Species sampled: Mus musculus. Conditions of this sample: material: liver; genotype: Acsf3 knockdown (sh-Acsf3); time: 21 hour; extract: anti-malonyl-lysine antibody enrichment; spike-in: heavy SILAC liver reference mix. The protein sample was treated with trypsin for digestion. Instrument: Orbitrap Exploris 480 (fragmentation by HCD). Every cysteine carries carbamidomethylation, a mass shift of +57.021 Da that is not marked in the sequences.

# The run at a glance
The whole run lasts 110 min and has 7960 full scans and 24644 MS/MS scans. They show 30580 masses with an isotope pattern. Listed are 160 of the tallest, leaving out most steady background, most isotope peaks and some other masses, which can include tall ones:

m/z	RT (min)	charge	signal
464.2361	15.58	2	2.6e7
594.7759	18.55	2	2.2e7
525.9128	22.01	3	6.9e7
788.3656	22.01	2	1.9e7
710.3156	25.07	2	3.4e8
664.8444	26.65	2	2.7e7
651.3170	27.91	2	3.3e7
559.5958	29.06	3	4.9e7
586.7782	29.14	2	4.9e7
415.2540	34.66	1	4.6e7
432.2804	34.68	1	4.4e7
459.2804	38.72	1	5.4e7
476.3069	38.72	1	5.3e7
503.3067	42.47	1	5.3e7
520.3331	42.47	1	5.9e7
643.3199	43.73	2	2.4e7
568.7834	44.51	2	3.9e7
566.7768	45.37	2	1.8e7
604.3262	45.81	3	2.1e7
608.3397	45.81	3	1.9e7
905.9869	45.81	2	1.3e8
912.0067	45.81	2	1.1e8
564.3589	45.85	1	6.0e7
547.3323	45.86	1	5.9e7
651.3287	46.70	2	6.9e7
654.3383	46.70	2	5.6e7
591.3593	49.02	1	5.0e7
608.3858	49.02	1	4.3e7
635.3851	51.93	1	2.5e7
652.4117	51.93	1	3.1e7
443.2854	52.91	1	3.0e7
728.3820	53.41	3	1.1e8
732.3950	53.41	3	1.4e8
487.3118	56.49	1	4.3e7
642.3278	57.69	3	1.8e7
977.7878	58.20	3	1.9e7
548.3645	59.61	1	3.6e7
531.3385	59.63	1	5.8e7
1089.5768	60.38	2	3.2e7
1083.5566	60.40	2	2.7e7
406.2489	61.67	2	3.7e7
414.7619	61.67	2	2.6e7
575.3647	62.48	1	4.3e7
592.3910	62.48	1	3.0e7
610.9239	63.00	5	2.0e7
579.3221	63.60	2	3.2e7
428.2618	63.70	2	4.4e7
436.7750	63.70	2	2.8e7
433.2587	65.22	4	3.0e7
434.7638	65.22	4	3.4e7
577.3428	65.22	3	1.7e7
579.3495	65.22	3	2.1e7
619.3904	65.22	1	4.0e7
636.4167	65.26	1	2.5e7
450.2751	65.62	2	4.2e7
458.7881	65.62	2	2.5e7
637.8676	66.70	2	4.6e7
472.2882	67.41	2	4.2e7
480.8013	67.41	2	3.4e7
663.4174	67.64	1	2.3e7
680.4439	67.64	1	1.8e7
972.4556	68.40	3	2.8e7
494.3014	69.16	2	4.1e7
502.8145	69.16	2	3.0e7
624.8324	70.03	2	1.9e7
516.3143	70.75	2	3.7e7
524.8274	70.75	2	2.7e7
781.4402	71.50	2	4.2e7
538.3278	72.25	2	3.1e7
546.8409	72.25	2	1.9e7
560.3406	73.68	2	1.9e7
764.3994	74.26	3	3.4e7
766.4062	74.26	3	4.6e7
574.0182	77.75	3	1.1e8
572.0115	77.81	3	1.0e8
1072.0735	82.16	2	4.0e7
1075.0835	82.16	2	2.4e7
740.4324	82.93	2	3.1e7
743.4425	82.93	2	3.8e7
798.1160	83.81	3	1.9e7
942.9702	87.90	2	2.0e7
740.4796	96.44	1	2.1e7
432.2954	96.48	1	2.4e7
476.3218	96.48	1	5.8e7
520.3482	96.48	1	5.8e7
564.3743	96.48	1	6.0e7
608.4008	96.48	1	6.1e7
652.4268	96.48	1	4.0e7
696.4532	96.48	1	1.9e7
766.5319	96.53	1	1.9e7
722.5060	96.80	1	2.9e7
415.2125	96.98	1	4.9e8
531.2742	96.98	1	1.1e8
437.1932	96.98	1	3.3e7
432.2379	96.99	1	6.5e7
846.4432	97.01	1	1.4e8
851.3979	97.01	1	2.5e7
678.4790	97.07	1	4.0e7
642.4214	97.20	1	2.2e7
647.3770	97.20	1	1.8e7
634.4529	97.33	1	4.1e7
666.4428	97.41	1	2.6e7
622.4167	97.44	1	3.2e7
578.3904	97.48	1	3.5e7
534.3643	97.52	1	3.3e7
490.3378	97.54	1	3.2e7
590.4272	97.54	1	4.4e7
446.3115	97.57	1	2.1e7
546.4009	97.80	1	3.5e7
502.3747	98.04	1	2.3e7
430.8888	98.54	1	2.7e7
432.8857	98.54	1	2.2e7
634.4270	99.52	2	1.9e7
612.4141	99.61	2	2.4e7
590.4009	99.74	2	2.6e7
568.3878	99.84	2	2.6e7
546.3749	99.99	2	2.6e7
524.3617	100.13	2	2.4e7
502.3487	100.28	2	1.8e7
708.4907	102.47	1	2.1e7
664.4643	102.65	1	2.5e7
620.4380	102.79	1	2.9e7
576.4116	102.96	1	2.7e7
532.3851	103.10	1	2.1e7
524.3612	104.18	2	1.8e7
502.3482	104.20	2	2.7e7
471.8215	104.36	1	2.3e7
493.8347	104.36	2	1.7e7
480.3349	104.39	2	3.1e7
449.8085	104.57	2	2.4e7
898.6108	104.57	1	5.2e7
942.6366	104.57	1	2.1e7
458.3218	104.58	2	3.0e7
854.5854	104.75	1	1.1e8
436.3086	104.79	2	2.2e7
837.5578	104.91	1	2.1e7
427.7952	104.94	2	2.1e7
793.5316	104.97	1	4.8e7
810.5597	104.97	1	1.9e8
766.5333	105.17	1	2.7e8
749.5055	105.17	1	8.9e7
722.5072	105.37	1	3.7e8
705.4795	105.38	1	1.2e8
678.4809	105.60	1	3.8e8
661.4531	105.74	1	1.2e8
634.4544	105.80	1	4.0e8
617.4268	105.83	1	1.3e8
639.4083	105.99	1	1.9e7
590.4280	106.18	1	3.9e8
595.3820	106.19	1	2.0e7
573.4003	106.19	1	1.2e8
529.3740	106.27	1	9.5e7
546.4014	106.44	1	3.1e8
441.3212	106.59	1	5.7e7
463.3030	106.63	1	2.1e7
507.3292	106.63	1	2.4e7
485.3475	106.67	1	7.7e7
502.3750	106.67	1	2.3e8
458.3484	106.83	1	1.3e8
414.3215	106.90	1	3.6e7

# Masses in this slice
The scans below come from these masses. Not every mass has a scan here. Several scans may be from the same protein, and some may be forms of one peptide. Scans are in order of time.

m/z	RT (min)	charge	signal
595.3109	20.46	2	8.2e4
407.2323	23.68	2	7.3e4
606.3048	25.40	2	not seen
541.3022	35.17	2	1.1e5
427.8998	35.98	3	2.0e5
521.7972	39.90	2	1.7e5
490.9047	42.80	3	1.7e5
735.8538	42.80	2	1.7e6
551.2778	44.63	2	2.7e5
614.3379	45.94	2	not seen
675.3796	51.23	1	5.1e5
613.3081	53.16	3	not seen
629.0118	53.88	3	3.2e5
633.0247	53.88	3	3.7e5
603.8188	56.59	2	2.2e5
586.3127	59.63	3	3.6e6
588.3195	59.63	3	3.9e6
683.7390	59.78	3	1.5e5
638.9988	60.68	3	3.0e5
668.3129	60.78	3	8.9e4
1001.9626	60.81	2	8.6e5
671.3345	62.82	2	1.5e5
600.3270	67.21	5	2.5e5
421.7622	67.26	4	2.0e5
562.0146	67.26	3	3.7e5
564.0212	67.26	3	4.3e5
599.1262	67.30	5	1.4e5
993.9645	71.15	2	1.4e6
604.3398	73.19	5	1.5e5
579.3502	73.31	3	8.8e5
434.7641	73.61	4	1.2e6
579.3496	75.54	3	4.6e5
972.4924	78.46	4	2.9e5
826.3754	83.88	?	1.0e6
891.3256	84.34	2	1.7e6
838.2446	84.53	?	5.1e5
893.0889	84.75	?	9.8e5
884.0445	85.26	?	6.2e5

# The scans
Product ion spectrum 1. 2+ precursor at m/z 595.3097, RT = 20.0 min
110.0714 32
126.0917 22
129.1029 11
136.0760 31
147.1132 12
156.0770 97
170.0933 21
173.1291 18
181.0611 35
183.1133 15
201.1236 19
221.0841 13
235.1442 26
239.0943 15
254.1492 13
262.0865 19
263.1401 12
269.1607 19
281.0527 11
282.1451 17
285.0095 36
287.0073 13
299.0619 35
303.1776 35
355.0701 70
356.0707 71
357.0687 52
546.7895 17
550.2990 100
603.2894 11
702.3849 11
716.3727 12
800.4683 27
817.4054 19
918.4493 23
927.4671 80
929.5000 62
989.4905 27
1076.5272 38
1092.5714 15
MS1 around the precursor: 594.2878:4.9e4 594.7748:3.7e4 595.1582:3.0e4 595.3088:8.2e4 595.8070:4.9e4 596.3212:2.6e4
Leading candidate: ISATDEAQVQK
Posterior probability: 0.99
Source protein: Carboxypeptidase A1 (Cpa1, Q7TPZ8)
Annotated peaks:
mz,ion
147.11,y1
702.38,y6
817.41,y7
918.45,y8
989.49,y9
1076.53,y10
201.12,b2
129.10,y1-H2O
183.11,b2-H2O
254.15,b3-H2O
173.13,a2

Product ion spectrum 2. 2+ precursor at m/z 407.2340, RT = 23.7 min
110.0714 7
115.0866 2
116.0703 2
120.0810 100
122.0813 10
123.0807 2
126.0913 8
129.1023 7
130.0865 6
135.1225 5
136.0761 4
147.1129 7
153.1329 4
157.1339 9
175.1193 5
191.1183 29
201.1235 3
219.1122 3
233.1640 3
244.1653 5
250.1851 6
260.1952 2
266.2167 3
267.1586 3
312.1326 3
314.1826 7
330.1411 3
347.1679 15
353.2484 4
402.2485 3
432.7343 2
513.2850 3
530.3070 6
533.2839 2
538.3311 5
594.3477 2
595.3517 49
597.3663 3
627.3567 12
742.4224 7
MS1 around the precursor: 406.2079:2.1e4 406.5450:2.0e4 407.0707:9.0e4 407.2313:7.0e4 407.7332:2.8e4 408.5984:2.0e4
Leading candidate: AFGGQSLK(+6.02)
Posterior probability: 0.99
Source protein: Succinate dehydrogenase [ubiquinone] flavoprotein subunit, mitochondrial (Sdha, Q8K2B3)
Annotated peaks:
mz,ion
153.13,y1
266.22,y2
353.25,y3
538.33,y5
595.35,y6
742.42,y7
219.11,b2
135.12,y1-H2O
191.12,a2
201.12,int(SL)
330.14,int(GGQS)
120.08,immonium F

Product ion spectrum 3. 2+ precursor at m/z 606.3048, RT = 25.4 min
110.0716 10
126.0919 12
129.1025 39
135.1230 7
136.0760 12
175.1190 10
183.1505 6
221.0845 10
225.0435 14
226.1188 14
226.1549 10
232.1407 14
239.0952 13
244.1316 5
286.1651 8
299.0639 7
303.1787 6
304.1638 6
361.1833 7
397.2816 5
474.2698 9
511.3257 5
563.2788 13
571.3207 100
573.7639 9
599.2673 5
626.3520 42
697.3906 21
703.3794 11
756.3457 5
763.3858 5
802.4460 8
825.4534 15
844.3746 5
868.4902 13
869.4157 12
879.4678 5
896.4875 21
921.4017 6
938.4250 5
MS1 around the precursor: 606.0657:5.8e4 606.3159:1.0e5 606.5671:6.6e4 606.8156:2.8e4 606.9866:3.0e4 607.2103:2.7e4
Leading candidate: VGSVLQEGCEK(+6.02)
Posterior probability: 0.55
Source protein: Succinate dehydrogenase [ubiquinone] flavoprotein subunit, mitochondrial (Sdha, Q8K2B3), if the peptide is right
Annotated peaks:
mz,ion
869.42,y7
244.13,b3
135.12,y1-H2O
226.12,b3-H2O
129.10,a2

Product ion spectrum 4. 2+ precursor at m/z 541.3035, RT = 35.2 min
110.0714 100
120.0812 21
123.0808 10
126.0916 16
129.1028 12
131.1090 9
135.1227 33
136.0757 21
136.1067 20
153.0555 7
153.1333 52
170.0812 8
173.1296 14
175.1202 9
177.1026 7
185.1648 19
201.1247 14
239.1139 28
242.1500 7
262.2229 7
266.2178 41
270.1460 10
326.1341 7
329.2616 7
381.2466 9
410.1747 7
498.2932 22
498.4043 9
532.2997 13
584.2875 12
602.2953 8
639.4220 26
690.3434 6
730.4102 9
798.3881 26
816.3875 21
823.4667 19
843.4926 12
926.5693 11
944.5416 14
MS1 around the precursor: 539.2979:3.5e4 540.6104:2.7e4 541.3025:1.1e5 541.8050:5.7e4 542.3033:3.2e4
Leading candidate: HTLSYVDIK(+6.02)
Posterior probability: 0.99
Source protein: Succinate dehydrogenase [ubiquinone] flavoprotein subunit, mitochondrial (Sdha, Q8K2B3)
Annotated peaks:
mz,ion
153.13,y1
266.22,y2
381.25,y3
730.41,y6
843.49,y7
944.54,y8
239.11,b2
602.30,b5
816.39,b7
135.12,y1-H2O
136.11,y1-NH3
584.29,b5-H2O
532.30,precursor-H2O²⁺
173.13,int(LS-CO)
201.12,int(LS)
110.07,immonium H
136.08,immonium Y

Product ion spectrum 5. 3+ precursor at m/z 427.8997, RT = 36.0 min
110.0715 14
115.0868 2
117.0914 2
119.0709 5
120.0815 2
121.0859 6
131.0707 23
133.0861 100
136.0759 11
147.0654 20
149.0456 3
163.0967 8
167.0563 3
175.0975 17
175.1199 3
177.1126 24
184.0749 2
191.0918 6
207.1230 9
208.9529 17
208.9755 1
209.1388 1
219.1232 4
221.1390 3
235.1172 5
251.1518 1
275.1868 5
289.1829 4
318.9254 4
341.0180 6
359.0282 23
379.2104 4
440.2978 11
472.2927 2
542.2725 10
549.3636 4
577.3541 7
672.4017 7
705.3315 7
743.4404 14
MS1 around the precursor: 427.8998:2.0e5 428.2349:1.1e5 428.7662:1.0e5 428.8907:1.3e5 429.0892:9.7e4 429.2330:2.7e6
Leading candidate: RILGHYYGFR
Posterior probability: 0.85
Source protein: Mitochondrial coenzyme A transporter SLC25A42 (Slc25a42, Q8R0Y8)
Annotated peaks:
mz,ion
175.12,y1
379.21,y3
542.27,y4
705.33,y5
440.30,b4
577.35,b5
289.18,b5²⁺
549.36,a5
110.07,immonium H
120.08,immonium F
136.08,immonium Y

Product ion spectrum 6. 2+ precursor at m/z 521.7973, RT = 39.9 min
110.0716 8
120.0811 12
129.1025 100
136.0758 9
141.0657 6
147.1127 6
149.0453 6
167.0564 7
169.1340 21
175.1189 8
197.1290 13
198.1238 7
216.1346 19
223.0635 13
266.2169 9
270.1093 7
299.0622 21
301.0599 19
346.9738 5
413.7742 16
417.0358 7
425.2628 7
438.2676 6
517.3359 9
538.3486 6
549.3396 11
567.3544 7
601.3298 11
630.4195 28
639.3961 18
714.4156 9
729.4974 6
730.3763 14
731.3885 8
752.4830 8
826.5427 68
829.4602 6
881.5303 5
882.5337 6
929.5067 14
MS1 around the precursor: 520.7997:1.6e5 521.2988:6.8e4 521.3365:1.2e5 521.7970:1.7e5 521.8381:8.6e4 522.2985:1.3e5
Leading candidate: ISQLYGDLK(+6.02)
Posterior probability: 0.90
Source protein: Succinate dehydrogenase [ubiquinone] flavoprotein subunit, mitochondrial (Sdha, Q8K2B3)
Annotated peaks:
mz,ion
266.22,y2
438.27,y4
601.33,y5
714.42,y6
929.51,y8
136.08,immonium Y

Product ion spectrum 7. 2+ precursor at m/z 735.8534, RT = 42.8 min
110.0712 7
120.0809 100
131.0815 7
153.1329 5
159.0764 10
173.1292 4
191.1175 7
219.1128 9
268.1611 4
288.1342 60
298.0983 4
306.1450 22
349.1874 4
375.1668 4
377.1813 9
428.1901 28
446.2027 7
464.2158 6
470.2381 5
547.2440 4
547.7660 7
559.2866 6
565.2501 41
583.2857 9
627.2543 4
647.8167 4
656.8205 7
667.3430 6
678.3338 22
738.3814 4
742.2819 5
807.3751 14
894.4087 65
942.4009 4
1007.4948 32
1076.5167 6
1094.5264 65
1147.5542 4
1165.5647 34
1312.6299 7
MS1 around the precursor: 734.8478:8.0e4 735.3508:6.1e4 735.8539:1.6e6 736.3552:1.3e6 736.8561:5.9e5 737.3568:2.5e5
Leading candidate: GTFASLSELHCDK(+6.02)
Posterior probability: 0.99
Source protein: Hemoglobin subunit beta-1 (Hbb-b1, P02088) (or a close relative)
Annotated peaks:
mz,ion
153.13,y1
268.16,y2
428.19,y3
565.25,y4
678.33,y5
807.38,y6
894.41,y7
1007.49,y8
1094.53,y9
547.77,y9²⁺
1165.56,y10
583.29,y10²⁺
1312.63,y11
656.82,y11²⁺
159.08,b2
306.15,b3
377.18,b4
464.22,b5
547.24,y4-H2O
1076.52,y9-H2O
1147.55,y10-H2O
647.82,y11-H2O²⁺
288.13,b3-H2O
446.20,b5-H2O
559.29,b6-H2O
131.08,a2
349.19,a4
191.12,int(FA-CO)
219.11,int(FA)
298.10,int(HC)
110.07,immonium H
120.08,immonium F

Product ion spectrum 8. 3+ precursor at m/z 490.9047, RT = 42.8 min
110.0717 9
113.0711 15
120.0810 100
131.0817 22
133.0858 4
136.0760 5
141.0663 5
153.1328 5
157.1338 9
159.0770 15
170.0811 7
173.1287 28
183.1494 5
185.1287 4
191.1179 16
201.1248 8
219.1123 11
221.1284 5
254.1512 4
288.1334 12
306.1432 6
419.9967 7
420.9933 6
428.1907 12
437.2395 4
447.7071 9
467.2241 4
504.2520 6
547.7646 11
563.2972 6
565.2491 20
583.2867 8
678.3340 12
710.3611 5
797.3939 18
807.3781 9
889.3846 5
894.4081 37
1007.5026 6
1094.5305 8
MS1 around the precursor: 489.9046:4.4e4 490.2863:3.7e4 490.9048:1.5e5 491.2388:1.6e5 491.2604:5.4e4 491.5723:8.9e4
The same neutral mass as scan 7, in a different charge state and at about the same time. Shared peaks include that scan's y4, y5, y6, y7, y8, y9, y9²⁺ and y10²⁺.
Leading candidate: GTFASLSELHCDK(+6.02)
Posterior probability: 0.99
Source protein: Hemoglobin subunit beta-1 (Hbb-b1, P02088) (or a close relative)
Annotated peaks:
mz,ion
153.13,y1
428.19,y3
565.25,y4
678.33,y5
807.38,y6
894.41,y7
447.71,y7²⁺
1007.50,y8
504.25,y8²⁺
1094.53,y9
547.76,y9²⁺
583.29,y10²⁺
159.08,b2
306.14,b3
141.07,b2-H2O
288.13,b3-H2O
131.08,a2
173.13,int(SL-CO)
191.12,int(FA-CO)
201.12,int(SL)
219.11,int(FA)
467.22,int(SELH)
110.07,immonium H
120.08,immonium F

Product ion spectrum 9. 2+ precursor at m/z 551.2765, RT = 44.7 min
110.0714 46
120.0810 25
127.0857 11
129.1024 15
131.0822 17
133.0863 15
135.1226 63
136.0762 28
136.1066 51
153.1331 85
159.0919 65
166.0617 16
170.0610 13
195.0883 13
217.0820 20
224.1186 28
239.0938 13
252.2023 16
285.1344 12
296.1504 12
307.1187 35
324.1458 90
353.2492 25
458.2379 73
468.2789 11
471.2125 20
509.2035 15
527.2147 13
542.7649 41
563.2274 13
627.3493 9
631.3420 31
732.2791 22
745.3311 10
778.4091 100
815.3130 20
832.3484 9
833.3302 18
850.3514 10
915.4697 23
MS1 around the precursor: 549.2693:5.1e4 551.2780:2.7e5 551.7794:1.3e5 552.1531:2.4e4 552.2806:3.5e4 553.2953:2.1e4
Leading candidate: WHFYDTVK(+6.02)
Posterior probability: 0.99
Source protein: Succinate dehydrogenase [ubiquinone] flavoprotein subunit, mitochondrial (Sdha, Q8K2B3)
Annotated peaks:
mz,ion
153.13,y1
252.20,y2
353.25,y3
468.28,y4
631.34,y5
778.41,y6
915.47,y7
458.24,y7²⁺
324.15,b2
471.21,b3
850.35,b6
135.12,y1-H2O
136.11,y1-NH3
832.35,b6-H2O
296.15,a2
542.76,precursor-NH3²⁺
217.08,int(DT)
285.13,int(HF)
527.21,int(FYDT)
563.23,int(HFYD)
110.07,immonium H
120.08,immonium F
136.08,immonium Y
159.09,immonium W

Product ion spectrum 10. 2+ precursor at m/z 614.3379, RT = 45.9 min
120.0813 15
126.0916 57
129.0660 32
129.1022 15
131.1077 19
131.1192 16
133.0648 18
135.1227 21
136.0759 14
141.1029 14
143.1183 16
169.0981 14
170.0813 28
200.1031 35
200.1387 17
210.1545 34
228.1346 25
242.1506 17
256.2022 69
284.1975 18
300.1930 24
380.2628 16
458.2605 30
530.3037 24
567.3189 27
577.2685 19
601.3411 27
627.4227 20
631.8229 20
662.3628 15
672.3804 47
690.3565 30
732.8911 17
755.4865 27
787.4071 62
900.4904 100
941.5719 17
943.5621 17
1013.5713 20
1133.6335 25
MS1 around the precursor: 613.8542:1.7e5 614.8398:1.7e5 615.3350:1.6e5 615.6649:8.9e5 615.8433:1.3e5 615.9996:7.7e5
Leading candidate: K(+86.00)LLDAAGANLR
Posterior probability: 0.99
Source protein: Glyoxylate reductase/hydroxypyruvate reductase (Grhpr, Q91Z53)
Annotated peaks:
mz,ion
530.30,y5
601.34,y6
672.38,y7
787.41,y8
900.49,y9
1013.57,y10
300.19,a2
200.10,int(AAG)

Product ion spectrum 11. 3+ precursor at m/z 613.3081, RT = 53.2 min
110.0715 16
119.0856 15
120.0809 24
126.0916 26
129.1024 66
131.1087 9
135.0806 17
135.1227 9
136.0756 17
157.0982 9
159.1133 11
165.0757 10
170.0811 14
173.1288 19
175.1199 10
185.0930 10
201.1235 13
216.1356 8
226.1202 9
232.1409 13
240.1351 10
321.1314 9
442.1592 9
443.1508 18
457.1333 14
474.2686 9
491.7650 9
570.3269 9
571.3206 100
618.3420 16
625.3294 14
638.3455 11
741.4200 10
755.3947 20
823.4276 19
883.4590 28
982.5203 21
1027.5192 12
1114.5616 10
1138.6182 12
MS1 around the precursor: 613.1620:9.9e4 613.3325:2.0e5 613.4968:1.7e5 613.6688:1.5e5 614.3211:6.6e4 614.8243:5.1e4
Leading candidate: K(+86.00)DLEQGVVGAHGLLCR
Posterior probability: 0.90
Source protein: Glyoxylate reductase/hydroxypyruvate reductase (Grhpr, Q91Z53)
Annotated peaks:
mz,ion
175.12,y1
618.34,y5
755.39,y6
883.46,y8
982.52,y9
491.77,y9²⁺
1138.62,y11
625.33,y12-NH3²⁺
110.07,immonium H

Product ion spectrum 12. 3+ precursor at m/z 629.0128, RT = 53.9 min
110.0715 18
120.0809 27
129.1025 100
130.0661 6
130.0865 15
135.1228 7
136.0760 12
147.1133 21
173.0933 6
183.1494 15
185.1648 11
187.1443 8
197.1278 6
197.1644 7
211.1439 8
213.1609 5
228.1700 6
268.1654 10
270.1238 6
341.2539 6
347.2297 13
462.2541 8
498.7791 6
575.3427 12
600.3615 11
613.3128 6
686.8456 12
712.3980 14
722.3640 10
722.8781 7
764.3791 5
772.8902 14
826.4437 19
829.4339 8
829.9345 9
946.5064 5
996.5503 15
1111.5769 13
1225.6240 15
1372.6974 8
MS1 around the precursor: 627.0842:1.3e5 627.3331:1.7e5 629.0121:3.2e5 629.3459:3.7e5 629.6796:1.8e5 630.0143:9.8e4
Leading candidate: KVITAFNDGLNHLDSLK
Posterior probability: 0.99
Source protein: Hemoglobin subunit beta-1 (Hbb-b1, P02088) (or a close relative)
Annotated peaks:
mz,ion
147.11,y1
347.23,y3
462.25,y4
575.34,y5
712.40,y6
826.44,y7
996.55,y9
498.78,y9²⁺
1111.58,y10
1225.62,y11
613.31,y11²⁺
1372.70,y12
686.85,y12²⁺
722.36,y13²⁺
772.89,y14²⁺
829.43,y15²⁺
228.17,b2
341.25,b3
946.51,b9
129.10,y1-H2O
130.09,y1-NH3
764.38,y14-NH3²⁺
211.14,b2-NH3
173.09,int(TA)
185.16,int(VI-CO)
213.16,int(VI)
110.07,immonium H
120.08,immonium F
829.93,y15²⁺ isotope

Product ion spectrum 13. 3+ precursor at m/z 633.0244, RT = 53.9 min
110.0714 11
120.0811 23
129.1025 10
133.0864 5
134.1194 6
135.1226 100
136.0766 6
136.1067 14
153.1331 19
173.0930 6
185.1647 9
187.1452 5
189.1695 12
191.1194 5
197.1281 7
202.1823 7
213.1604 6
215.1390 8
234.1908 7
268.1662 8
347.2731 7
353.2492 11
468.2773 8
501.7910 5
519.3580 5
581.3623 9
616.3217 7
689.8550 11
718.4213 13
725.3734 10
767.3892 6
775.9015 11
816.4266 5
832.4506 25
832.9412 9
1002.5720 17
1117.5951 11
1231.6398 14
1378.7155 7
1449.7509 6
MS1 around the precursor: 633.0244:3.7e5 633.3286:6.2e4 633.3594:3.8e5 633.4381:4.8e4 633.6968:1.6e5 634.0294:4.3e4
Leading candidate: K(+6.02)VITAFNDGLNHLDSLK(+6.02)
Posterior probability: 0.99
Source protein: Hemoglobin subunit beta-1 (Hbb-b1, P02088) (or a close relative)
Annotated peaks:
mz,ion
153.13,y1
353.25,y3
468.28,y4
581.36,y5
718.42,y6
832.45,y7
1002.57,y9
501.79,y9²⁺
1117.60,y10
1231.64,y11
616.32,y11²⁺
1378.72,y12
689.86,y12²⁺
1449.75,y13
725.37,y13²⁺
775.90,y14²⁺
234.19,b2
347.27,b3
519.36,b5
816.43,b15²⁺
135.12,y1-H2O
136.11,y1-NH3
767.39,y14-NH3²⁺
173.09,int(TA)
185.16,int(VI-CO)
187.15,int(IT-CO)
197.13,int(IT-H2O)
213.16,int(VI)
215.14,int(IT)
110.07,immonium H
120.08,immonium F

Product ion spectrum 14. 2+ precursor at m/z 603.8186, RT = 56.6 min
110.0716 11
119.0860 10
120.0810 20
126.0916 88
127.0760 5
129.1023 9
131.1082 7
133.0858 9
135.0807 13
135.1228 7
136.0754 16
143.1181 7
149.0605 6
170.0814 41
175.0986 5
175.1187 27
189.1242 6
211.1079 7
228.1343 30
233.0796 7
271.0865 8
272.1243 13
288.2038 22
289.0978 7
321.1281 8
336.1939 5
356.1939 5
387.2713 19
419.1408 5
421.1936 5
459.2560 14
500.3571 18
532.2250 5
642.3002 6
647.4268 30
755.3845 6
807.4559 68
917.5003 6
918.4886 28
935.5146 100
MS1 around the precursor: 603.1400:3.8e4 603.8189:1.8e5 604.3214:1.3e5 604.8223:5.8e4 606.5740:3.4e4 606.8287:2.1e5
Leading candidate: GK(+86.00)QCFLVLR
Posterior probability: 0.99
Source protein: Aspartate--tRNA ligase, cytoplasmic (Dars1, Q922B2)
Annotated peaks:
mz,ion
175.12,y1
288.20,y2
387.27,y3
500.36,y4
647.43,y5
807.46,y6
935.51,y7
272.12,b2
918.49,y7-NH3
289.10,int(QC)
421.19,int(CFL)
120.08,immonium F

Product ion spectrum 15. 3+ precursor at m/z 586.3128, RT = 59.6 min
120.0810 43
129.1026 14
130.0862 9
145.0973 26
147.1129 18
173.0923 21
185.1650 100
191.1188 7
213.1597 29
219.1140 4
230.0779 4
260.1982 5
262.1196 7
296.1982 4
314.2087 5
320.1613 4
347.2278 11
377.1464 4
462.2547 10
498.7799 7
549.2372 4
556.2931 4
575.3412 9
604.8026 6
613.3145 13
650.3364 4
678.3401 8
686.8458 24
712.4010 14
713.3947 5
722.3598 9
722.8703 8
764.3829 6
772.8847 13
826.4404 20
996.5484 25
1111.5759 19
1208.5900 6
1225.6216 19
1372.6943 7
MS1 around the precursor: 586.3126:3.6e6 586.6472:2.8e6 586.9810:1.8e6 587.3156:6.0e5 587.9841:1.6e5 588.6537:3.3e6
Relative to scan 12, this peptide measures about 128.10 Da lighter. Shared peaks include scan 12's y9²⁺, y10, y11, y11²⁺, y12, y12²⁺, y13²⁺ and y14²⁺. Moved by the same mass: scan 12's b3 to 213.16 (b2 here).
Leading candidate: VITAFNDGLNHLDSLK
Posterior probability: 0.99
Source protein: Hemoglobin subunit beta-1 (Hbb-b1, P02088) (or a close relative)
Annotated peaks:
mz,ion
147.11,y1
260.20,y2
347.23,y3
462.25,y4
575.34,y5
712.40,y6
826.44,y7
996.55,y9
498.78,y9²⁺
1111.58,y10
556.29,y10²⁺
1225.62,y11
613.31,y11²⁺
1372.69,y12
686.85,y12²⁺
722.36,y13²⁺
772.88,y14²⁺
213.16,b2
314.21,b3
129.10,y1-H2O
130.09,y1-NH3
1208.59,y11-NH3
604.80,y11-NH3²⁺
678.34,y12-NH3²⁺
764.38,y14-NH3²⁺
296.20,b3-H2O
185.17,a2
145.10,int(TA-CO)
173.09,int(TA)
191.12,int(AF-CO)
219.11,int(AF)
230.08,int(ND)
262.12,int(FN)
320.16,int(TAF)
377.15,int(FND)
120.08,immonium F

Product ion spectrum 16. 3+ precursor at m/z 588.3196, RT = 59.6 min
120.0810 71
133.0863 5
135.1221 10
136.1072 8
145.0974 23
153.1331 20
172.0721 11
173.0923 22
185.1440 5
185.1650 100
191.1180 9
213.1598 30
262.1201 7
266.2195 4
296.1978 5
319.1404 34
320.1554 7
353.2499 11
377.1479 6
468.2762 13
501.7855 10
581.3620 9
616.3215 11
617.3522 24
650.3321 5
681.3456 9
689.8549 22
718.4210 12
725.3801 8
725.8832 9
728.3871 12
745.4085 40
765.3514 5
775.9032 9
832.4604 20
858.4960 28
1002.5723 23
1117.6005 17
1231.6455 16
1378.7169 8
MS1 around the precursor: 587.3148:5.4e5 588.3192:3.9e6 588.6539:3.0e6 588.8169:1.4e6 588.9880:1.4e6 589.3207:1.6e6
Against scan 15, the neutral mass is about 6.02 Da heavier. Recurring here: that scan's b2. Moved by the same mass: that scan's y1 to 153.13, y2 to 266.22, y3 to 353.25, y4 to 468.28, y5 to 581.36.
Leading candidate: VITAFNDGLNHLDSLK(+6.02)
Posterior probability: 0.99
Source protein: Hemoglobin subunit beta-1 (Hbb-b1, P02088) (or a close relative)
Annotated peaks:
mz,ion
153.13,y1
266.22,y2
353.25,y3
468.28,y4
581.36,y5
718.42,y6
832.46,y7
1002.57,y9
501.79,y9²⁺
1117.60,y10
1231.65,y11
616.32,y11²⁺
1378.72,y12
689.85,y12²⁺
725.38,y13²⁺
775.90,y14²⁺
213.16,b2
135.12,y1-H2O
136.11,y1-NH3
681.35,y12-NH3²⁺
296.20,b3-H2O
185.17,a2
145.10,int(TA-CO)
173.09,int(TA)
262.12,int(FN)
377.15,int(FND)
120.08,immonium F
725.88,y13²⁺ isotope

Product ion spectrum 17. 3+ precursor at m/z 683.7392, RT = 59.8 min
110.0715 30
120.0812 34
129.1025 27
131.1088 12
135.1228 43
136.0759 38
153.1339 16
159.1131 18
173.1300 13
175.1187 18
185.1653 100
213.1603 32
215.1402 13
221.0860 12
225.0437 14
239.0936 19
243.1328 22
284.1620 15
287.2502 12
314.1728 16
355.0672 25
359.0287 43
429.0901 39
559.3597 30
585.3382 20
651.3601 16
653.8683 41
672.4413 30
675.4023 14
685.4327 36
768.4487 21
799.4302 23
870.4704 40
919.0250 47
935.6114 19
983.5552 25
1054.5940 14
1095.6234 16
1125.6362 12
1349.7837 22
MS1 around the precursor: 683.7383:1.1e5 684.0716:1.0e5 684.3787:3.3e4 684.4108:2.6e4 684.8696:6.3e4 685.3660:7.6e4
Leading candidate: VISTLSVGVDHLALDEIK(+6.02)K(+6.02)
Posterior probability: 0.80
Source protein: Glyoxylate reductase/hydroxypyruvate reductase (Grhpr, Q91Z53), if the peptide is right
Annotated peaks:
mz,ion
153.13,y1
287.25,y2
1349.78,y12
675.40,y12²⁺
768.45,y14²⁺
919.03,y17²⁺
213.16,b2
135.12,y1-H2O
185.17,a2
110.07,immonium H

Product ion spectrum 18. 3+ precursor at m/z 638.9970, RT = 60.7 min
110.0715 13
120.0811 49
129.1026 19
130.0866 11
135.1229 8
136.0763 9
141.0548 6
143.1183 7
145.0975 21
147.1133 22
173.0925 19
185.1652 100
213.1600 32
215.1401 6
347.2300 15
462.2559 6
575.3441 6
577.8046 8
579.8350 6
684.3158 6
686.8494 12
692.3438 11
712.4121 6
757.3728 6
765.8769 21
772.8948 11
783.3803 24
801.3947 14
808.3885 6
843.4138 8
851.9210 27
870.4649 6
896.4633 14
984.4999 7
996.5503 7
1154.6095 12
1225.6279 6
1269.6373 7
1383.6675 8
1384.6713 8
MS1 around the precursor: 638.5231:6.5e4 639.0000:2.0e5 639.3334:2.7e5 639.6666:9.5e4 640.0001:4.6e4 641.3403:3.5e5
Relative to scan 15, this peptide measures about 158.05 Da heavier. Shared peaks include scan 15's b2. Shifted by that mass, divided by the ion's charge: scan 15's y6 to 870.46 (y8 here), y7 to 984.50 (y9 here), y9 to 1154.61 (y11 here), y9²⁺ to 577.80 (y11²⁺ here), y10 to 1269.64 (y12 here).
Leading candidate: VITAFNDGLNHLDSLKGT
Posterior probability: 0.90
Source protein: Hemoglobin subunit beta-1 (Hbb-b1, P02088) (or a close relative)
Annotated peaks:
mz,ion
870.46,y8
984.50,y9
1154.61,y11
577.80,y11²⁺
1269.64,y12
1383.67,y13
692.34,y13²⁺
765.88,y14²⁺
801.39,y15²⁺
851.92,y16²⁺
213.16,b2
757.37,y14-NH3²⁺
843.41,y16-NH3²⁺
185.17,a2
145.10,int(TA-CO)
173.09,int(TA)
215.14,int(IT)
110.07,immonium H
120.08,immonium F
1384.67,y13 isotope

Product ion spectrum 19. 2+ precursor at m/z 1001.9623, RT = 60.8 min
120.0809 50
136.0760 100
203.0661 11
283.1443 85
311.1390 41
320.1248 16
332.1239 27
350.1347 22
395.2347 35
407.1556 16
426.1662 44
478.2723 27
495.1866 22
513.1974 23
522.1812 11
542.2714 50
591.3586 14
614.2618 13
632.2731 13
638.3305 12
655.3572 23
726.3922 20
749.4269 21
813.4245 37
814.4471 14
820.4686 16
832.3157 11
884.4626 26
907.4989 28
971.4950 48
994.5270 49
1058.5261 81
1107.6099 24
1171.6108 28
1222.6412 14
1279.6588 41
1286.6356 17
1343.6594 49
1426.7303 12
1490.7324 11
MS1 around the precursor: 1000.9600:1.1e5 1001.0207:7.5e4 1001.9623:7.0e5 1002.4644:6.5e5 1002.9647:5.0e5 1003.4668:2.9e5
Leading candidate: YFDSFGDLSSASAIM(+15.99)GNAK(+6.02)
Posterior probability: 0.99
Source protein: Hemoglobin subunit beta-1 (Hbb-b1, P02088) (or a close relative)
Annotated peaks:
mz,ion
395.23,y4
542.27,y5
655.36,y6
726.39,y7
813.42,y8
884.46,y9
971.50,y10
1058.53,y11
1171.61,y12
1286.64,y13
1343.66,y14
1490.73,y15
311.14,b2
426.17,b3
513.20,b4
832.32,b7
478.27,y5-CH4SO
591.36,y6-CH4SO
638.33,y6-NH3
749.43,y8-CH4SO
820.47,y9-CH4SO
907.50,y10-CH4SO
994.53,y11-CH4SO
1107.61,y12-CH4SO
1222.64,y13-CH4SO
1279.66,y14-CH4SO
1426.73,y15-CH4SO
495.19,b4-H2O
283.14,a2
203.07,int(DS)
320.12,int(FGD)
332.12,int(FDS-H2O)
350.13,int(FDS)
407.16,int(DSFG)
120.08,immonium F
136.08,immonium Y

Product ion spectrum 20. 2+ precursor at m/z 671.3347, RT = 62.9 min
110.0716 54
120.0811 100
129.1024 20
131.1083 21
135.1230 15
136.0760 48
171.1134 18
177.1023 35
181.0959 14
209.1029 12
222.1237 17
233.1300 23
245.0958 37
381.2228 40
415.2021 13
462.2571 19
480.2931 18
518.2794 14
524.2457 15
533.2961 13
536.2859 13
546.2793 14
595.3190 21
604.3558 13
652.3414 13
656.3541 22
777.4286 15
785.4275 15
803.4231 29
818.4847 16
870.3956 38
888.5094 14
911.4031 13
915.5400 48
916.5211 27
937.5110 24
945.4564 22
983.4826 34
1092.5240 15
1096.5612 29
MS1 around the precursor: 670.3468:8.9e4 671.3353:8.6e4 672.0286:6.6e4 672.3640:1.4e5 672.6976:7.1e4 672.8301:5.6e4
Leading candidate: VALFGGFYSCSK(+6.02)
Posterior probability: 0.35
Source protein: 17-beta-hydroxysteroid dehydrogenase type 6 (Hsd17b6, Q9R092), if the peptide is right
Annotated peaks:
mz,ion
911.40,y8
171.11,b2
135.12,y1-H2O
120.08,immonium F
136.08,immonium Y

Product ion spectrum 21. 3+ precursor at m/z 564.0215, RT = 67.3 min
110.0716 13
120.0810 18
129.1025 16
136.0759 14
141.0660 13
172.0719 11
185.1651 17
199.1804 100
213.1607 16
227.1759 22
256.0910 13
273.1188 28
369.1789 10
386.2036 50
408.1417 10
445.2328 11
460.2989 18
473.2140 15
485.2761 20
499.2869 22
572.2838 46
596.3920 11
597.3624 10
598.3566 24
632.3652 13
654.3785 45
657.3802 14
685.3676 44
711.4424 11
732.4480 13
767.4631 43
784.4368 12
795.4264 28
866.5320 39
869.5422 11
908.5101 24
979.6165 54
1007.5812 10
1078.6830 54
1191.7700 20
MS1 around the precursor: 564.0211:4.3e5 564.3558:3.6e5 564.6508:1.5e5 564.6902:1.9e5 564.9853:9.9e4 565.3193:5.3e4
Leading candidate: LLGNTIVIVLGHHLGK(+6.02)
Posterior probability: 0.99
Source protein: a variant or close relative of Hemoglobin subunit beta-1 (Hbb-b1, P02088)
Annotated peaks:
mz,ion
460.30,y4
597.36,y5
654.38,y6
767.46,y7
866.53,y8
979.62,y9
1078.68,y10
1191.77,y11
596.39,y11²⁺
732.45,y14²⁺
227.18,b2
499.29,b5
711.44,b7
199.18,a2
172.07,int(GN)
185.17,int(IV-CO)
213.16,int(IV)
273.12,int(GNT)
386.20,int(LGNT)
445.23,int(LGHH)
110.07,immonium H

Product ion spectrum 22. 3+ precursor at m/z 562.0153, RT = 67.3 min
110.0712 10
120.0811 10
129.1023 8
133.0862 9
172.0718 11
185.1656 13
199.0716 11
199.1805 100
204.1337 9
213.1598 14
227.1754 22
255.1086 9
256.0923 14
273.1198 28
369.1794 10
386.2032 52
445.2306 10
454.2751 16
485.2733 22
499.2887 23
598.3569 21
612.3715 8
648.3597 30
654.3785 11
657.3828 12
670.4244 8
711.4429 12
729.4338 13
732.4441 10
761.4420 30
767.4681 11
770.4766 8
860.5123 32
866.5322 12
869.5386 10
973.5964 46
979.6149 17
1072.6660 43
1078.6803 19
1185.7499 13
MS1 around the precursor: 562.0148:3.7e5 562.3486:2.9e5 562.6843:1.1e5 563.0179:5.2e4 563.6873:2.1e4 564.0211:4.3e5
Against scan 21, the neutral mass is about 6.02 Da lighter. Shared peaks include that scan's b2, b5 and b7. Moved by the same mass: scan 21's y4 to 454.28, y6 to 648.36, y7 to 761.44, y8 to 860.51, y9 to 973.60.
Leading candidate: LLGNTIVIVLGHHLGK
Posterior probability: 0.99
Source protein: a variant or close relative of Hemoglobin subunit beta-1 (Hbb-b1, P02088)
Annotated peaks:
mz,ion
204.13,y2
454.28,y4
648.36,y6
761.44,y7
860.51,y8
973.60,y9
1072.67,y10
1185.75,y11
729.43,y14²⁺
227.18,b2
499.29,b5
612.37,b6
711.44,b7
129.10,y1-H2O
732.44,b14-NH3²⁺
199.18,a2
172.07,int(GN)
185.17,int(IV-CO)
213.16,int(IV)
255.11,int(GNT-H2O)
273.12,int(GNT)
386.20,int(LGNT)
445.23,int(LGHH)
110.07,immonium H

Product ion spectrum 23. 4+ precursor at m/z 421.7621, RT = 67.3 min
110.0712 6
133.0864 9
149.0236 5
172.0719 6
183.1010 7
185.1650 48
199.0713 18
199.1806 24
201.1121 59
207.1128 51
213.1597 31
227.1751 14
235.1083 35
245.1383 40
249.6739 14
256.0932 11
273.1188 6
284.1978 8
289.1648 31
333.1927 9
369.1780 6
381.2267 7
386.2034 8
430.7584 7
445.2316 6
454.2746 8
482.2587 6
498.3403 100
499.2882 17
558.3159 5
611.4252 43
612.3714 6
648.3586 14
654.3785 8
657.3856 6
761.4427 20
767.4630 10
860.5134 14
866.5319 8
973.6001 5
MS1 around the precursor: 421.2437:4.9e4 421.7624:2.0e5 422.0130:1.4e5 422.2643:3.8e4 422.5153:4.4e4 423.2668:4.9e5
Same neutral mass as scan 22, at another charge and at about the same time. The peaks in common include that scan's b2, b5, b6, y4, y6, y7, y8 and y9.
Leading candidate: LLGNTIVIVLGHHLGK
Posterior probability: 0.99
Source protein: a variant or close relative of Hemoglobin subunit beta-1 (Hbb-b1, P02088)
Annotated peaks:
mz,ion
454.27,y4
648.36,y6
761.44,y7
381.23,y7²⁺
860.51,y8
430.76,y8²⁺
973.60,y9
227.18,b2
284.20,b3
499.29,b5
612.37,b6
482.26,b5-NH3
199.18,a2
273.12,int(GNT)
386.20,int(LGNT)
445.23,int(LGHH)
110.07,immonium H

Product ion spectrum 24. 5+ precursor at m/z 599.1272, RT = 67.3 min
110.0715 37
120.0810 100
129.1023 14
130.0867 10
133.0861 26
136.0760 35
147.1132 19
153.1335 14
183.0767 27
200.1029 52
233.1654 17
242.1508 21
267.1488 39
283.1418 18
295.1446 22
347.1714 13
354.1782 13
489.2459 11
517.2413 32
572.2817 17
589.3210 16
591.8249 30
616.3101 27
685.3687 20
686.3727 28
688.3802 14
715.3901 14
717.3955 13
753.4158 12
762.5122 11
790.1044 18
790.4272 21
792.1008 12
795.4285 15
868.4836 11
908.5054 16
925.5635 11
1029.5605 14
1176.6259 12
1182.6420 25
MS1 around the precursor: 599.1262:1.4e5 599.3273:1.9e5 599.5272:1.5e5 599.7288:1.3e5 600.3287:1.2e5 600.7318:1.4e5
Leading candidate: AQFFLQLSPSHYALLHYHHGAVTLLK
Posterior probability: 0.60
Source protein: ER membrane protein complex subunit 1 (Emc1, Q8C7X2), if the peptide is right
Annotated peaks:
mz,ion
147.11,y1
868.48,y15²⁺
686.37,y18³⁺
715.39,y19³⁺
200.10,b2
347.17,b3
129.10,y1-H2O
130.09,y1-NH3
183.08,b2-NH3
589.32,b5-H2O
242.15,int(LQ)
267.15,int(FF-CO)
295.14,int(FF)
110.07,immonium H
120.08,immonium F
136.08,immonium Y

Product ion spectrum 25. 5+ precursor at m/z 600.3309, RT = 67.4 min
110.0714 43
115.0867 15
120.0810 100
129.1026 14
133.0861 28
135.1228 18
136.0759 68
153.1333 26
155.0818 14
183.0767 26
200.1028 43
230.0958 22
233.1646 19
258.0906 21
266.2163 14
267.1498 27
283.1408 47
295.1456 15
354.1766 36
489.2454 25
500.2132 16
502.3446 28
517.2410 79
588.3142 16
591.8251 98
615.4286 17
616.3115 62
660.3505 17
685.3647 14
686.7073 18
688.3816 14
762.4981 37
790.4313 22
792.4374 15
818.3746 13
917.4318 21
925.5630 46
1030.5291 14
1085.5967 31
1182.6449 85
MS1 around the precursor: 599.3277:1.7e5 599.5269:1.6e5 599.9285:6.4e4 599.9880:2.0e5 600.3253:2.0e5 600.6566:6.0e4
Leading candidate: AQFFLQLSPSHYALLHYHHGAVTLLK(+6.02)
Posterior probability: 0.60
Source protein: ER membrane protein complex subunit 1 (Emc1, Q8C7X2), if the peptide is right
Annotated peaks:
mz,ion
153.13,y1
266.22,y2
688.38,y18³⁺
200.10,b2
135.12,y1-H2O
183.08,b2-NH3
110.07,immonium H
120.08,immonium F
136.08,immonium Y

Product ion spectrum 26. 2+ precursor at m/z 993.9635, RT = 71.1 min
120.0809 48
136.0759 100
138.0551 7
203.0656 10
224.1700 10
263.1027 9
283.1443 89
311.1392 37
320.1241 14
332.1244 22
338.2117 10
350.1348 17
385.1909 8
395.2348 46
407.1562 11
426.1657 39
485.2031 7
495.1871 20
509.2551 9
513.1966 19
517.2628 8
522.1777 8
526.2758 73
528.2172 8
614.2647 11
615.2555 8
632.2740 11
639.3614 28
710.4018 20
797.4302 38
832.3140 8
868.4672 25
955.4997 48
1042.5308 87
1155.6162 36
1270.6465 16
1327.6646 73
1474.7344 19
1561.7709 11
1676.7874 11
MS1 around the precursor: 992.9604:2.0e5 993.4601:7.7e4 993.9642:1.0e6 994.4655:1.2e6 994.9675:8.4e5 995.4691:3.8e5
Compared with scan 19, the neutral mass is about 16.00 Da lighter. The peaks in common include scan 19's b2, b3, b4, b7 and y4. Shifted by that mass: scan 19's y5 to 526.28, y6 to 639.36, y7 to 710.40, y8 to 797.43, y9 to 868.47.
Leading candidate: YFDSFGDLSSASAIMGNAK(+6.02)
Posterior probability: 0.99
Source protein: Hemoglobin subunit beta-1 (Hbb-b1, P02088) (or a close relative)
Annotated peaks:
mz,ion
224.17,y2
338.21,y3
395.23,y4
526.28,y5
639.36,y6
710.40,y7
797.43,y8
868.47,y9
955.50,y10
1042.53,y11
1155.62,y12
1270.65,y13
1327.66,y14
1474.73,y15
1561.77,y16
1676.79,y17
311.14,b2
426.17,b3
513.20,b4
832.31,b7
509.26,y5-NH3
495.19,b4-H2O
283.14,a2
485.20,a4
203.07,int(DS)
263.10,int(FD)
320.12,int(FGD)
332.12,int(FDS-H2O)
350.13,int(FDS)
407.16,int(DSFG)
120.08,immonium F
136.08,immonium Y

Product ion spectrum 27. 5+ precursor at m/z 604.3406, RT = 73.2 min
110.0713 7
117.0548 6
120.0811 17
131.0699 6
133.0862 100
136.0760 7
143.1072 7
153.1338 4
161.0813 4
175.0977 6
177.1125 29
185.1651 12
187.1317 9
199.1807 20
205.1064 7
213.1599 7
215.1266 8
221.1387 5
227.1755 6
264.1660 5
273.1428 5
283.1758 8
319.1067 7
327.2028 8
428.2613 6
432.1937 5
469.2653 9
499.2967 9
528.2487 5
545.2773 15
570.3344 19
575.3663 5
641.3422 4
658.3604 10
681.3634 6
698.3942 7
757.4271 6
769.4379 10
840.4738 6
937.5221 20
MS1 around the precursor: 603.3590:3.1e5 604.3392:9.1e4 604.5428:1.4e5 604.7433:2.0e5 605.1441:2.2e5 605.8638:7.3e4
Leading candidate: LLGNM(+15.99)IVIVLGHHLGK(+6.02)DFTPAAQAAFQK(+6.02)
Posterior probability: 0.90
Source protein: Hemoglobin subunit beta-1 (Hbb-b1, P02088) (or a close relative)
Annotated peaks:
mz,ion
153.13,y1
428.26,y3
499.30,y4
570.33,y5
698.39,y6
769.44,y7
840.47,y8
937.52,y9
469.27,y9²⁺
227.18,b2
545.28,b5
658.36,b6
757.43,b7
264.17,y2-NH3
681.36,y6-NH3
528.25,b5-NH3
641.34,b6-NH3
199.18,a2
185.17,int(IV-CO)
213.16,int(IV)
319.11,int(GNM(+15.99))
432.19,int(LGNM(+15.99))
110.07,immonium H
120.08,immonium F

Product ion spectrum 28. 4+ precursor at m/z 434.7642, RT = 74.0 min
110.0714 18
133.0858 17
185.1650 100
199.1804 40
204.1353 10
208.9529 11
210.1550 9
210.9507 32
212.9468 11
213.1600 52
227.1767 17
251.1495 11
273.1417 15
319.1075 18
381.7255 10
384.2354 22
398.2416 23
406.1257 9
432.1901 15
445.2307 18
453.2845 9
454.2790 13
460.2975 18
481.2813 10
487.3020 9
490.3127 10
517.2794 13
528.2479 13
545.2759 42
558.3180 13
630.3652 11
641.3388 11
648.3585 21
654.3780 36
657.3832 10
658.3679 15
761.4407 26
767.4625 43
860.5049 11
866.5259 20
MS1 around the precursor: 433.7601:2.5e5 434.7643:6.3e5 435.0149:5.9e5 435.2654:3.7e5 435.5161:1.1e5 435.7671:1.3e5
Relative to scan 27, this peptide measures about 1281.64 Da lighter. Shared peaks include scan 27's b2, b5 and b6.
Leading candidate: LLGNM(+15.99)IVIVLGHHLGK(+6.02)
Posterior probability: 0.99
Source protein: Hemoglobin subunit beta-1 (Hbb-b1, P02088) (or a close relative)
Annotated peaks:
mz,ion
210.16,y2
460.30,y4
654.38,y6
767.46,y7
384.24,y7²⁺
866.53,y8
490.31,y9²⁺
227.18,b2
398.24,b4
545.28,b5
658.37,b6
481.28,b5-CH4SO
528.25,b5-NH3
641.34,b6-NH3
630.37,b12-NH3²⁺
199.18,a2
517.28,a5
185.17,int(IV-CO)
213.16,int(IV)
251.15,int(HL)
319.11,int(GNM(+15.99))
432.19,int(LGNM(+15.99))
445.23,int(LGHH)
110.07,immonium H

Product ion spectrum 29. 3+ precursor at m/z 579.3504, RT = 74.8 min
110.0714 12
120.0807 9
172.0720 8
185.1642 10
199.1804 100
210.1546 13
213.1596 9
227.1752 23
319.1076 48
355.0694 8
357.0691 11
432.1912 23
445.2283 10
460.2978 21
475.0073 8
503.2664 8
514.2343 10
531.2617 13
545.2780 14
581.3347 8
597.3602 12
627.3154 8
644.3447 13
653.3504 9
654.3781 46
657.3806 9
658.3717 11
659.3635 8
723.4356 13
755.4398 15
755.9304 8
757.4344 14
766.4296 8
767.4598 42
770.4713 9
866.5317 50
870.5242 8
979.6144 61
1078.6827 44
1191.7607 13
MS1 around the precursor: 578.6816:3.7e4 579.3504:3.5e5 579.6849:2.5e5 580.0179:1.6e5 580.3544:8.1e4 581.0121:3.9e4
The same neutral mass as scan 28, at another charge. The peaks in common include that scan's b2, b5, b6, y2, y4, y6, y7 and y8.
Leading candidate: LLGNM(+15.99)IVIVLGHHLGK(+6.02)
Posterior probability: 0.99
Source protein: Hemoglobin subunit beta-1 (Hbb-b1, P02088) (or a close relative)
Annotated peaks:
mz,ion
210.15,y2
460.30,y4
597.36,y5
654.38,y6
767.46,y7
866.53,y8
979.61,y9
1078.68,y10
1191.76,y11
755.44,y14²⁺
227.18,b2
545.28,b5
658.37,b6
757.43,b7
870.52,b8
723.44,y14-CH4SO²⁺
199.18,a2
172.07,int(GN)
185.16,int(IV-CO)
213.16,int(IV)
319.11,int(GNM(+15.99))
432.19,int(LGNM(+15.99))
445.23,int(LGHH)
110.07,immonium H

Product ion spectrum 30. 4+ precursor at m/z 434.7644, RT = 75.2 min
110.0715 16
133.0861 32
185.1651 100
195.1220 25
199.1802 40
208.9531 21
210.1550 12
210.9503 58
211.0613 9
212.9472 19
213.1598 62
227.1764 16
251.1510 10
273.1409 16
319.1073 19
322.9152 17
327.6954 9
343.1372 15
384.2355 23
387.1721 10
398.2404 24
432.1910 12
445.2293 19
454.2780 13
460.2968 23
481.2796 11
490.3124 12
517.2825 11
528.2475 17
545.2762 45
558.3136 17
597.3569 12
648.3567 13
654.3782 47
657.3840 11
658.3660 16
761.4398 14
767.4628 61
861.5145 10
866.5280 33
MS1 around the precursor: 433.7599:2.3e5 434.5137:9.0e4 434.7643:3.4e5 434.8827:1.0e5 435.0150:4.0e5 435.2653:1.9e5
Same precursor as scan 28. The peaks in common include scan 28's b6, y2, y4, y6, y7, y7²⁺, y8 and y9²⁺.
Leading candidate: LLGNM(+15.99)IVIVLGHHLGK(+6.02)
Posterior probability: 0.99
Source protein: Hemoglobin subunit beta-1 (Hbb-b1, P02088) (or a close relative)
Annotated peaks:
mz,ion
210.16,y2
460.30,y4
597.36,y5
654.38,y6
327.70,y6²⁺
767.46,y7
384.24,y7²⁺
866.53,y8
490.31,y9²⁺
227.18,b2
398.24,b4
545.28,b5
658.37,b6
481.28,b5-CH4SO
528.25,b5-NH3
199.18,a2
517.28,a5
185.17,int(IV-CO)
213.16,int(IV)
251.15,int(HL)
319.11,int(GNM(+15.99))
432.19,int(LGNM(+15.99))
445.23,int(LGHH)
110.07,immonium H

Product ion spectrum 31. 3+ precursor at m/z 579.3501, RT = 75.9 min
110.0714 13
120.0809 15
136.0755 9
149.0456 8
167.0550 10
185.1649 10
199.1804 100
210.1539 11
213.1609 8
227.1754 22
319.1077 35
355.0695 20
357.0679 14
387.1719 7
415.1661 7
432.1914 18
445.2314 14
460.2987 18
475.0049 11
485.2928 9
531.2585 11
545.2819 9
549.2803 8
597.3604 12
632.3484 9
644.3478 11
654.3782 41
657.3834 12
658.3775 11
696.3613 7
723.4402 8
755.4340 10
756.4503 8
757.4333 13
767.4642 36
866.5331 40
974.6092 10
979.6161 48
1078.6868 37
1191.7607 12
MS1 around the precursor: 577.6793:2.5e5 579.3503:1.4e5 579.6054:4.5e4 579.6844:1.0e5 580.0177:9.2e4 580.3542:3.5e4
The same neutral mass as scan 30, in a different charge state. The peaks in common include that scan's b2, b5, y2, y4, y5, y6, y7 and y8.
Leading candidate: LLGNM(+15.99)IVIVLGHHLGK(+6.02)
Posterior probability: 0.99
Source protein: Hemoglobin subunit beta-1 (Hbb-b1, P02088) (or a close relative)
Annotated peaks:
mz,ion
210.15,y2
460.30,y4
597.36,y5
654.38,y6
767.46,y7
866.53,y8
979.62,y9
1078.69,y10
1191.76,y11
755.43,y14²⁺
227.18,b2
545.28,b5
757.43,b7
723.44,y14-CH4SO²⁺
199.18,a2
185.16,int(IV-CO)
213.16,int(IV)
319.11,int(GNM(+15.99))
432.19,int(LGNM(+15.99))
445.23,int(LGHH)
110.07,immonium H

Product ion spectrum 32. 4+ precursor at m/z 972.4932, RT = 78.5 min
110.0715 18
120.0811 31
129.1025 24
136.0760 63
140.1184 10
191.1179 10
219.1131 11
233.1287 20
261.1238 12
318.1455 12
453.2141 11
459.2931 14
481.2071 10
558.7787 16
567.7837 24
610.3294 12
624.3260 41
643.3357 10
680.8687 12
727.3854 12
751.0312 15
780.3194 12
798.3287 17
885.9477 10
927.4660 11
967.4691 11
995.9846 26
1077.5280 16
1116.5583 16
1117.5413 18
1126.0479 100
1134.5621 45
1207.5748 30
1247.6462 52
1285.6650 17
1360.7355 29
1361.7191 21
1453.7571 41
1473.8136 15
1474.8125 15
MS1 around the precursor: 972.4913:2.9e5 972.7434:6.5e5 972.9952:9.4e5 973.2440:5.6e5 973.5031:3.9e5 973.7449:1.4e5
Leading candidate: AFISIHSYSQLLLYPYGYTSEPAPDKEELDQLAK
Posterior probability: 0.90
Source protein: Carboxypeptidase A1 (Cpa1, Q7TPZ8)
Annotated peaks:
mz,ion
459.29,y4
1285.67,y11
643.34,y11²⁺
1453.76,y13
727.39,y13²⁺
885.95,y16²⁺
967.47,y17²⁺
995.98,y18²⁺
1077.53,y19²⁺
1126.05,y20²⁺
751.03,y20³⁺
1207.57,y21²⁺
219.11,b2
1134.56,b10
567.78,b10²⁺
1247.65,b11
624.33,b11²⁺
1360.74,b12
680.87,b12²⁺
1473.81,b13
129.10,y1-H2O
1116.56,b10-H2O
1117.54,b10-NH3
558.78,b10-H2O²⁺
191.12,a2
233.13,int(YP-CO)
261.12,int(YP)
318.15,int(PYG)
481.21,int(YPYG)
110.07,immonium H
120.08,immonium F
136.08,immonium Y
1474.81,b13 isotope

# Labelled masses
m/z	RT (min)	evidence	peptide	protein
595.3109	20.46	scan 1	ISATDEAQVQK	Cpa1
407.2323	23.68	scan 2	AFGGQSLK(+6.02)	Sdha
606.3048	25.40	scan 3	VGSVLQEGCEK(+6.02) (uncertain)	Sdha, if the peptide is right
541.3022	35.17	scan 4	HTLSYVDIK(+6.02)	Sdha
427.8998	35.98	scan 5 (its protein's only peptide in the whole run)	RILGHYYGFR	Slc25a42 (rests on one peptide)
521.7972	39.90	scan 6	ISQLYGDLK(+6.02)	Sdha
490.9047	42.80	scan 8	GTFASLSELHCDK(+6.02)	Hbb-b1 (or a close relative)
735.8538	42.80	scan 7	GTFASLSELHCDK(+6.02)	Hbb-b1 (or a close relative)
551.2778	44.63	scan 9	WHFYDTVK(+6.02)	Sdha
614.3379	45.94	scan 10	K(+86.00)LLDAAGANLR	Grhpr
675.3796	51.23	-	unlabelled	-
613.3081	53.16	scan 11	K(+86.00)DLEQGVVGAHGLLCR	Grhpr
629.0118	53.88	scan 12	KVITAFNDGLNHLDSLK	Hbb-b1 (or a close relative)
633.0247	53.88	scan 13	K(+6.02)VITAFNDGLNHLDSLK(+6.02)	Hbb-b1 (or a close relative)
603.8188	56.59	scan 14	GK(+86.00)QCFLVLR	Dars1
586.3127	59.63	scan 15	VITAFNDGLNHLDSLK	Hbb-b1 (or a close relative)
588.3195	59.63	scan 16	VITAFNDGLNHLDSLK(+6.02)	Hbb-b1 (or a close relative)
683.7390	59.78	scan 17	VISTLSVGVDHLALDEIK(+6.02)K(+6.02) (uncertain)	Grhpr, if the peptide is right
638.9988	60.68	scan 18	VITAFNDGLNHLDSLKGT	Hbb-b1 (or a close relative)
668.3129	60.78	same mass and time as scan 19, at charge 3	YFDSFGDLSSASAIM(+15.99)GNAK(+6.02)	Hbb-b1 (or a close relative)
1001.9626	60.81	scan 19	YFDSFGDLSSASAIM(+15.99)GNAK(+6.02)	Hbb-b1 (or a close relative)
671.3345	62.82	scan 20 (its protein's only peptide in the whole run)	VALFGGFYSCSK(+6.02) (only a guess)	Hsd17b6, if the peptide is right (rests on one peptide)
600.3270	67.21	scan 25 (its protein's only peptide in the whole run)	AQFFLQLSPSHYALLHYHHGAVTLLK(+6.02) (uncertain)	Emc1, if the peptide is right (rests on one peptide)
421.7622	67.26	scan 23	LLGNTIVIVLGHHLGK	a variant or close relative of Hbb-b1
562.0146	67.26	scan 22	LLGNTIVIVLGHHLGK	a variant or close relative of Hbb-b1
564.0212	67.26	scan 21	LLGNTIVIVLGHHLGK(+6.02)	a variant or close relative of Hbb-b1
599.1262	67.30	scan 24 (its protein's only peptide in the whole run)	AQFFLQLSPSHYALLHYHHGAVTLLK (uncertain)	Emc1, if the peptide is right (rests on one peptide)
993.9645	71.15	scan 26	YFDSFGDLSSASAIMGNAK(+6.02)	Hbb-b1 (or a close relative)
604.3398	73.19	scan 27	LLGNM(+15.99)IVIVLGHHLGK(+6.02)DFTPAAQAAFQK(+6.02)	Hbb-b1 (or a close relative)
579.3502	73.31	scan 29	LLGNM(+15.99)IVIVLGHHLGK(+6.02)	Hbb-b1 (or a close relative)
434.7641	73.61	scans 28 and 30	LLGNM(+15.99)IVIVLGHHLGK(+6.02)	Hbb-b1 (or a close relative)
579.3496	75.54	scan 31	LLGNM(+15.99)IVIVLGHHLGK(+6.02)	Hbb-b1 (or a close relative)
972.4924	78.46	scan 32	AFISIHSYSQLLLYPYGYTSEPAPDKEELDQLAK	Cpa1
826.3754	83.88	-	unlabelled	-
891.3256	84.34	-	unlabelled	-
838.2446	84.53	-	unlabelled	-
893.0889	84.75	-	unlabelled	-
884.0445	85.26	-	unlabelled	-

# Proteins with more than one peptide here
- Scans 1 and 32: 2 peptides of Carboxypeptidase A1 (Cpa1, Q7TPZ8). These scans cover residues 28-38 and 301-334 of its 419 residues.
- Scans 2, 4, 6 and 9: 4 peptides of Succinate dehydrogenase [ubiquinone] flavoprotein subunit, mitochondrial (Sdha, Q8K2B3). These scans cover residues 121-128, 172-179, 539-547 and 625-633 of its 664 residues. Scan 3 may belong here too.
- Scans 7, 8, 12, 13, 15, 16, 18, 19, 21, 22, 23, 26, 27, 28, 29, 30 and 31: 8 peptides of Hemoglobin subunit beta-1 (Hbb-b1, P02088) or of its close relatives.
- Scans 10 and 11: 2 peptides of Glyoxylate reductase/hydroxypyruvate reductase (Grhpr, Q91Z53). These scans cover residues 43-58 and 66-76 of its 328 residues. Scan 17 may belong here too.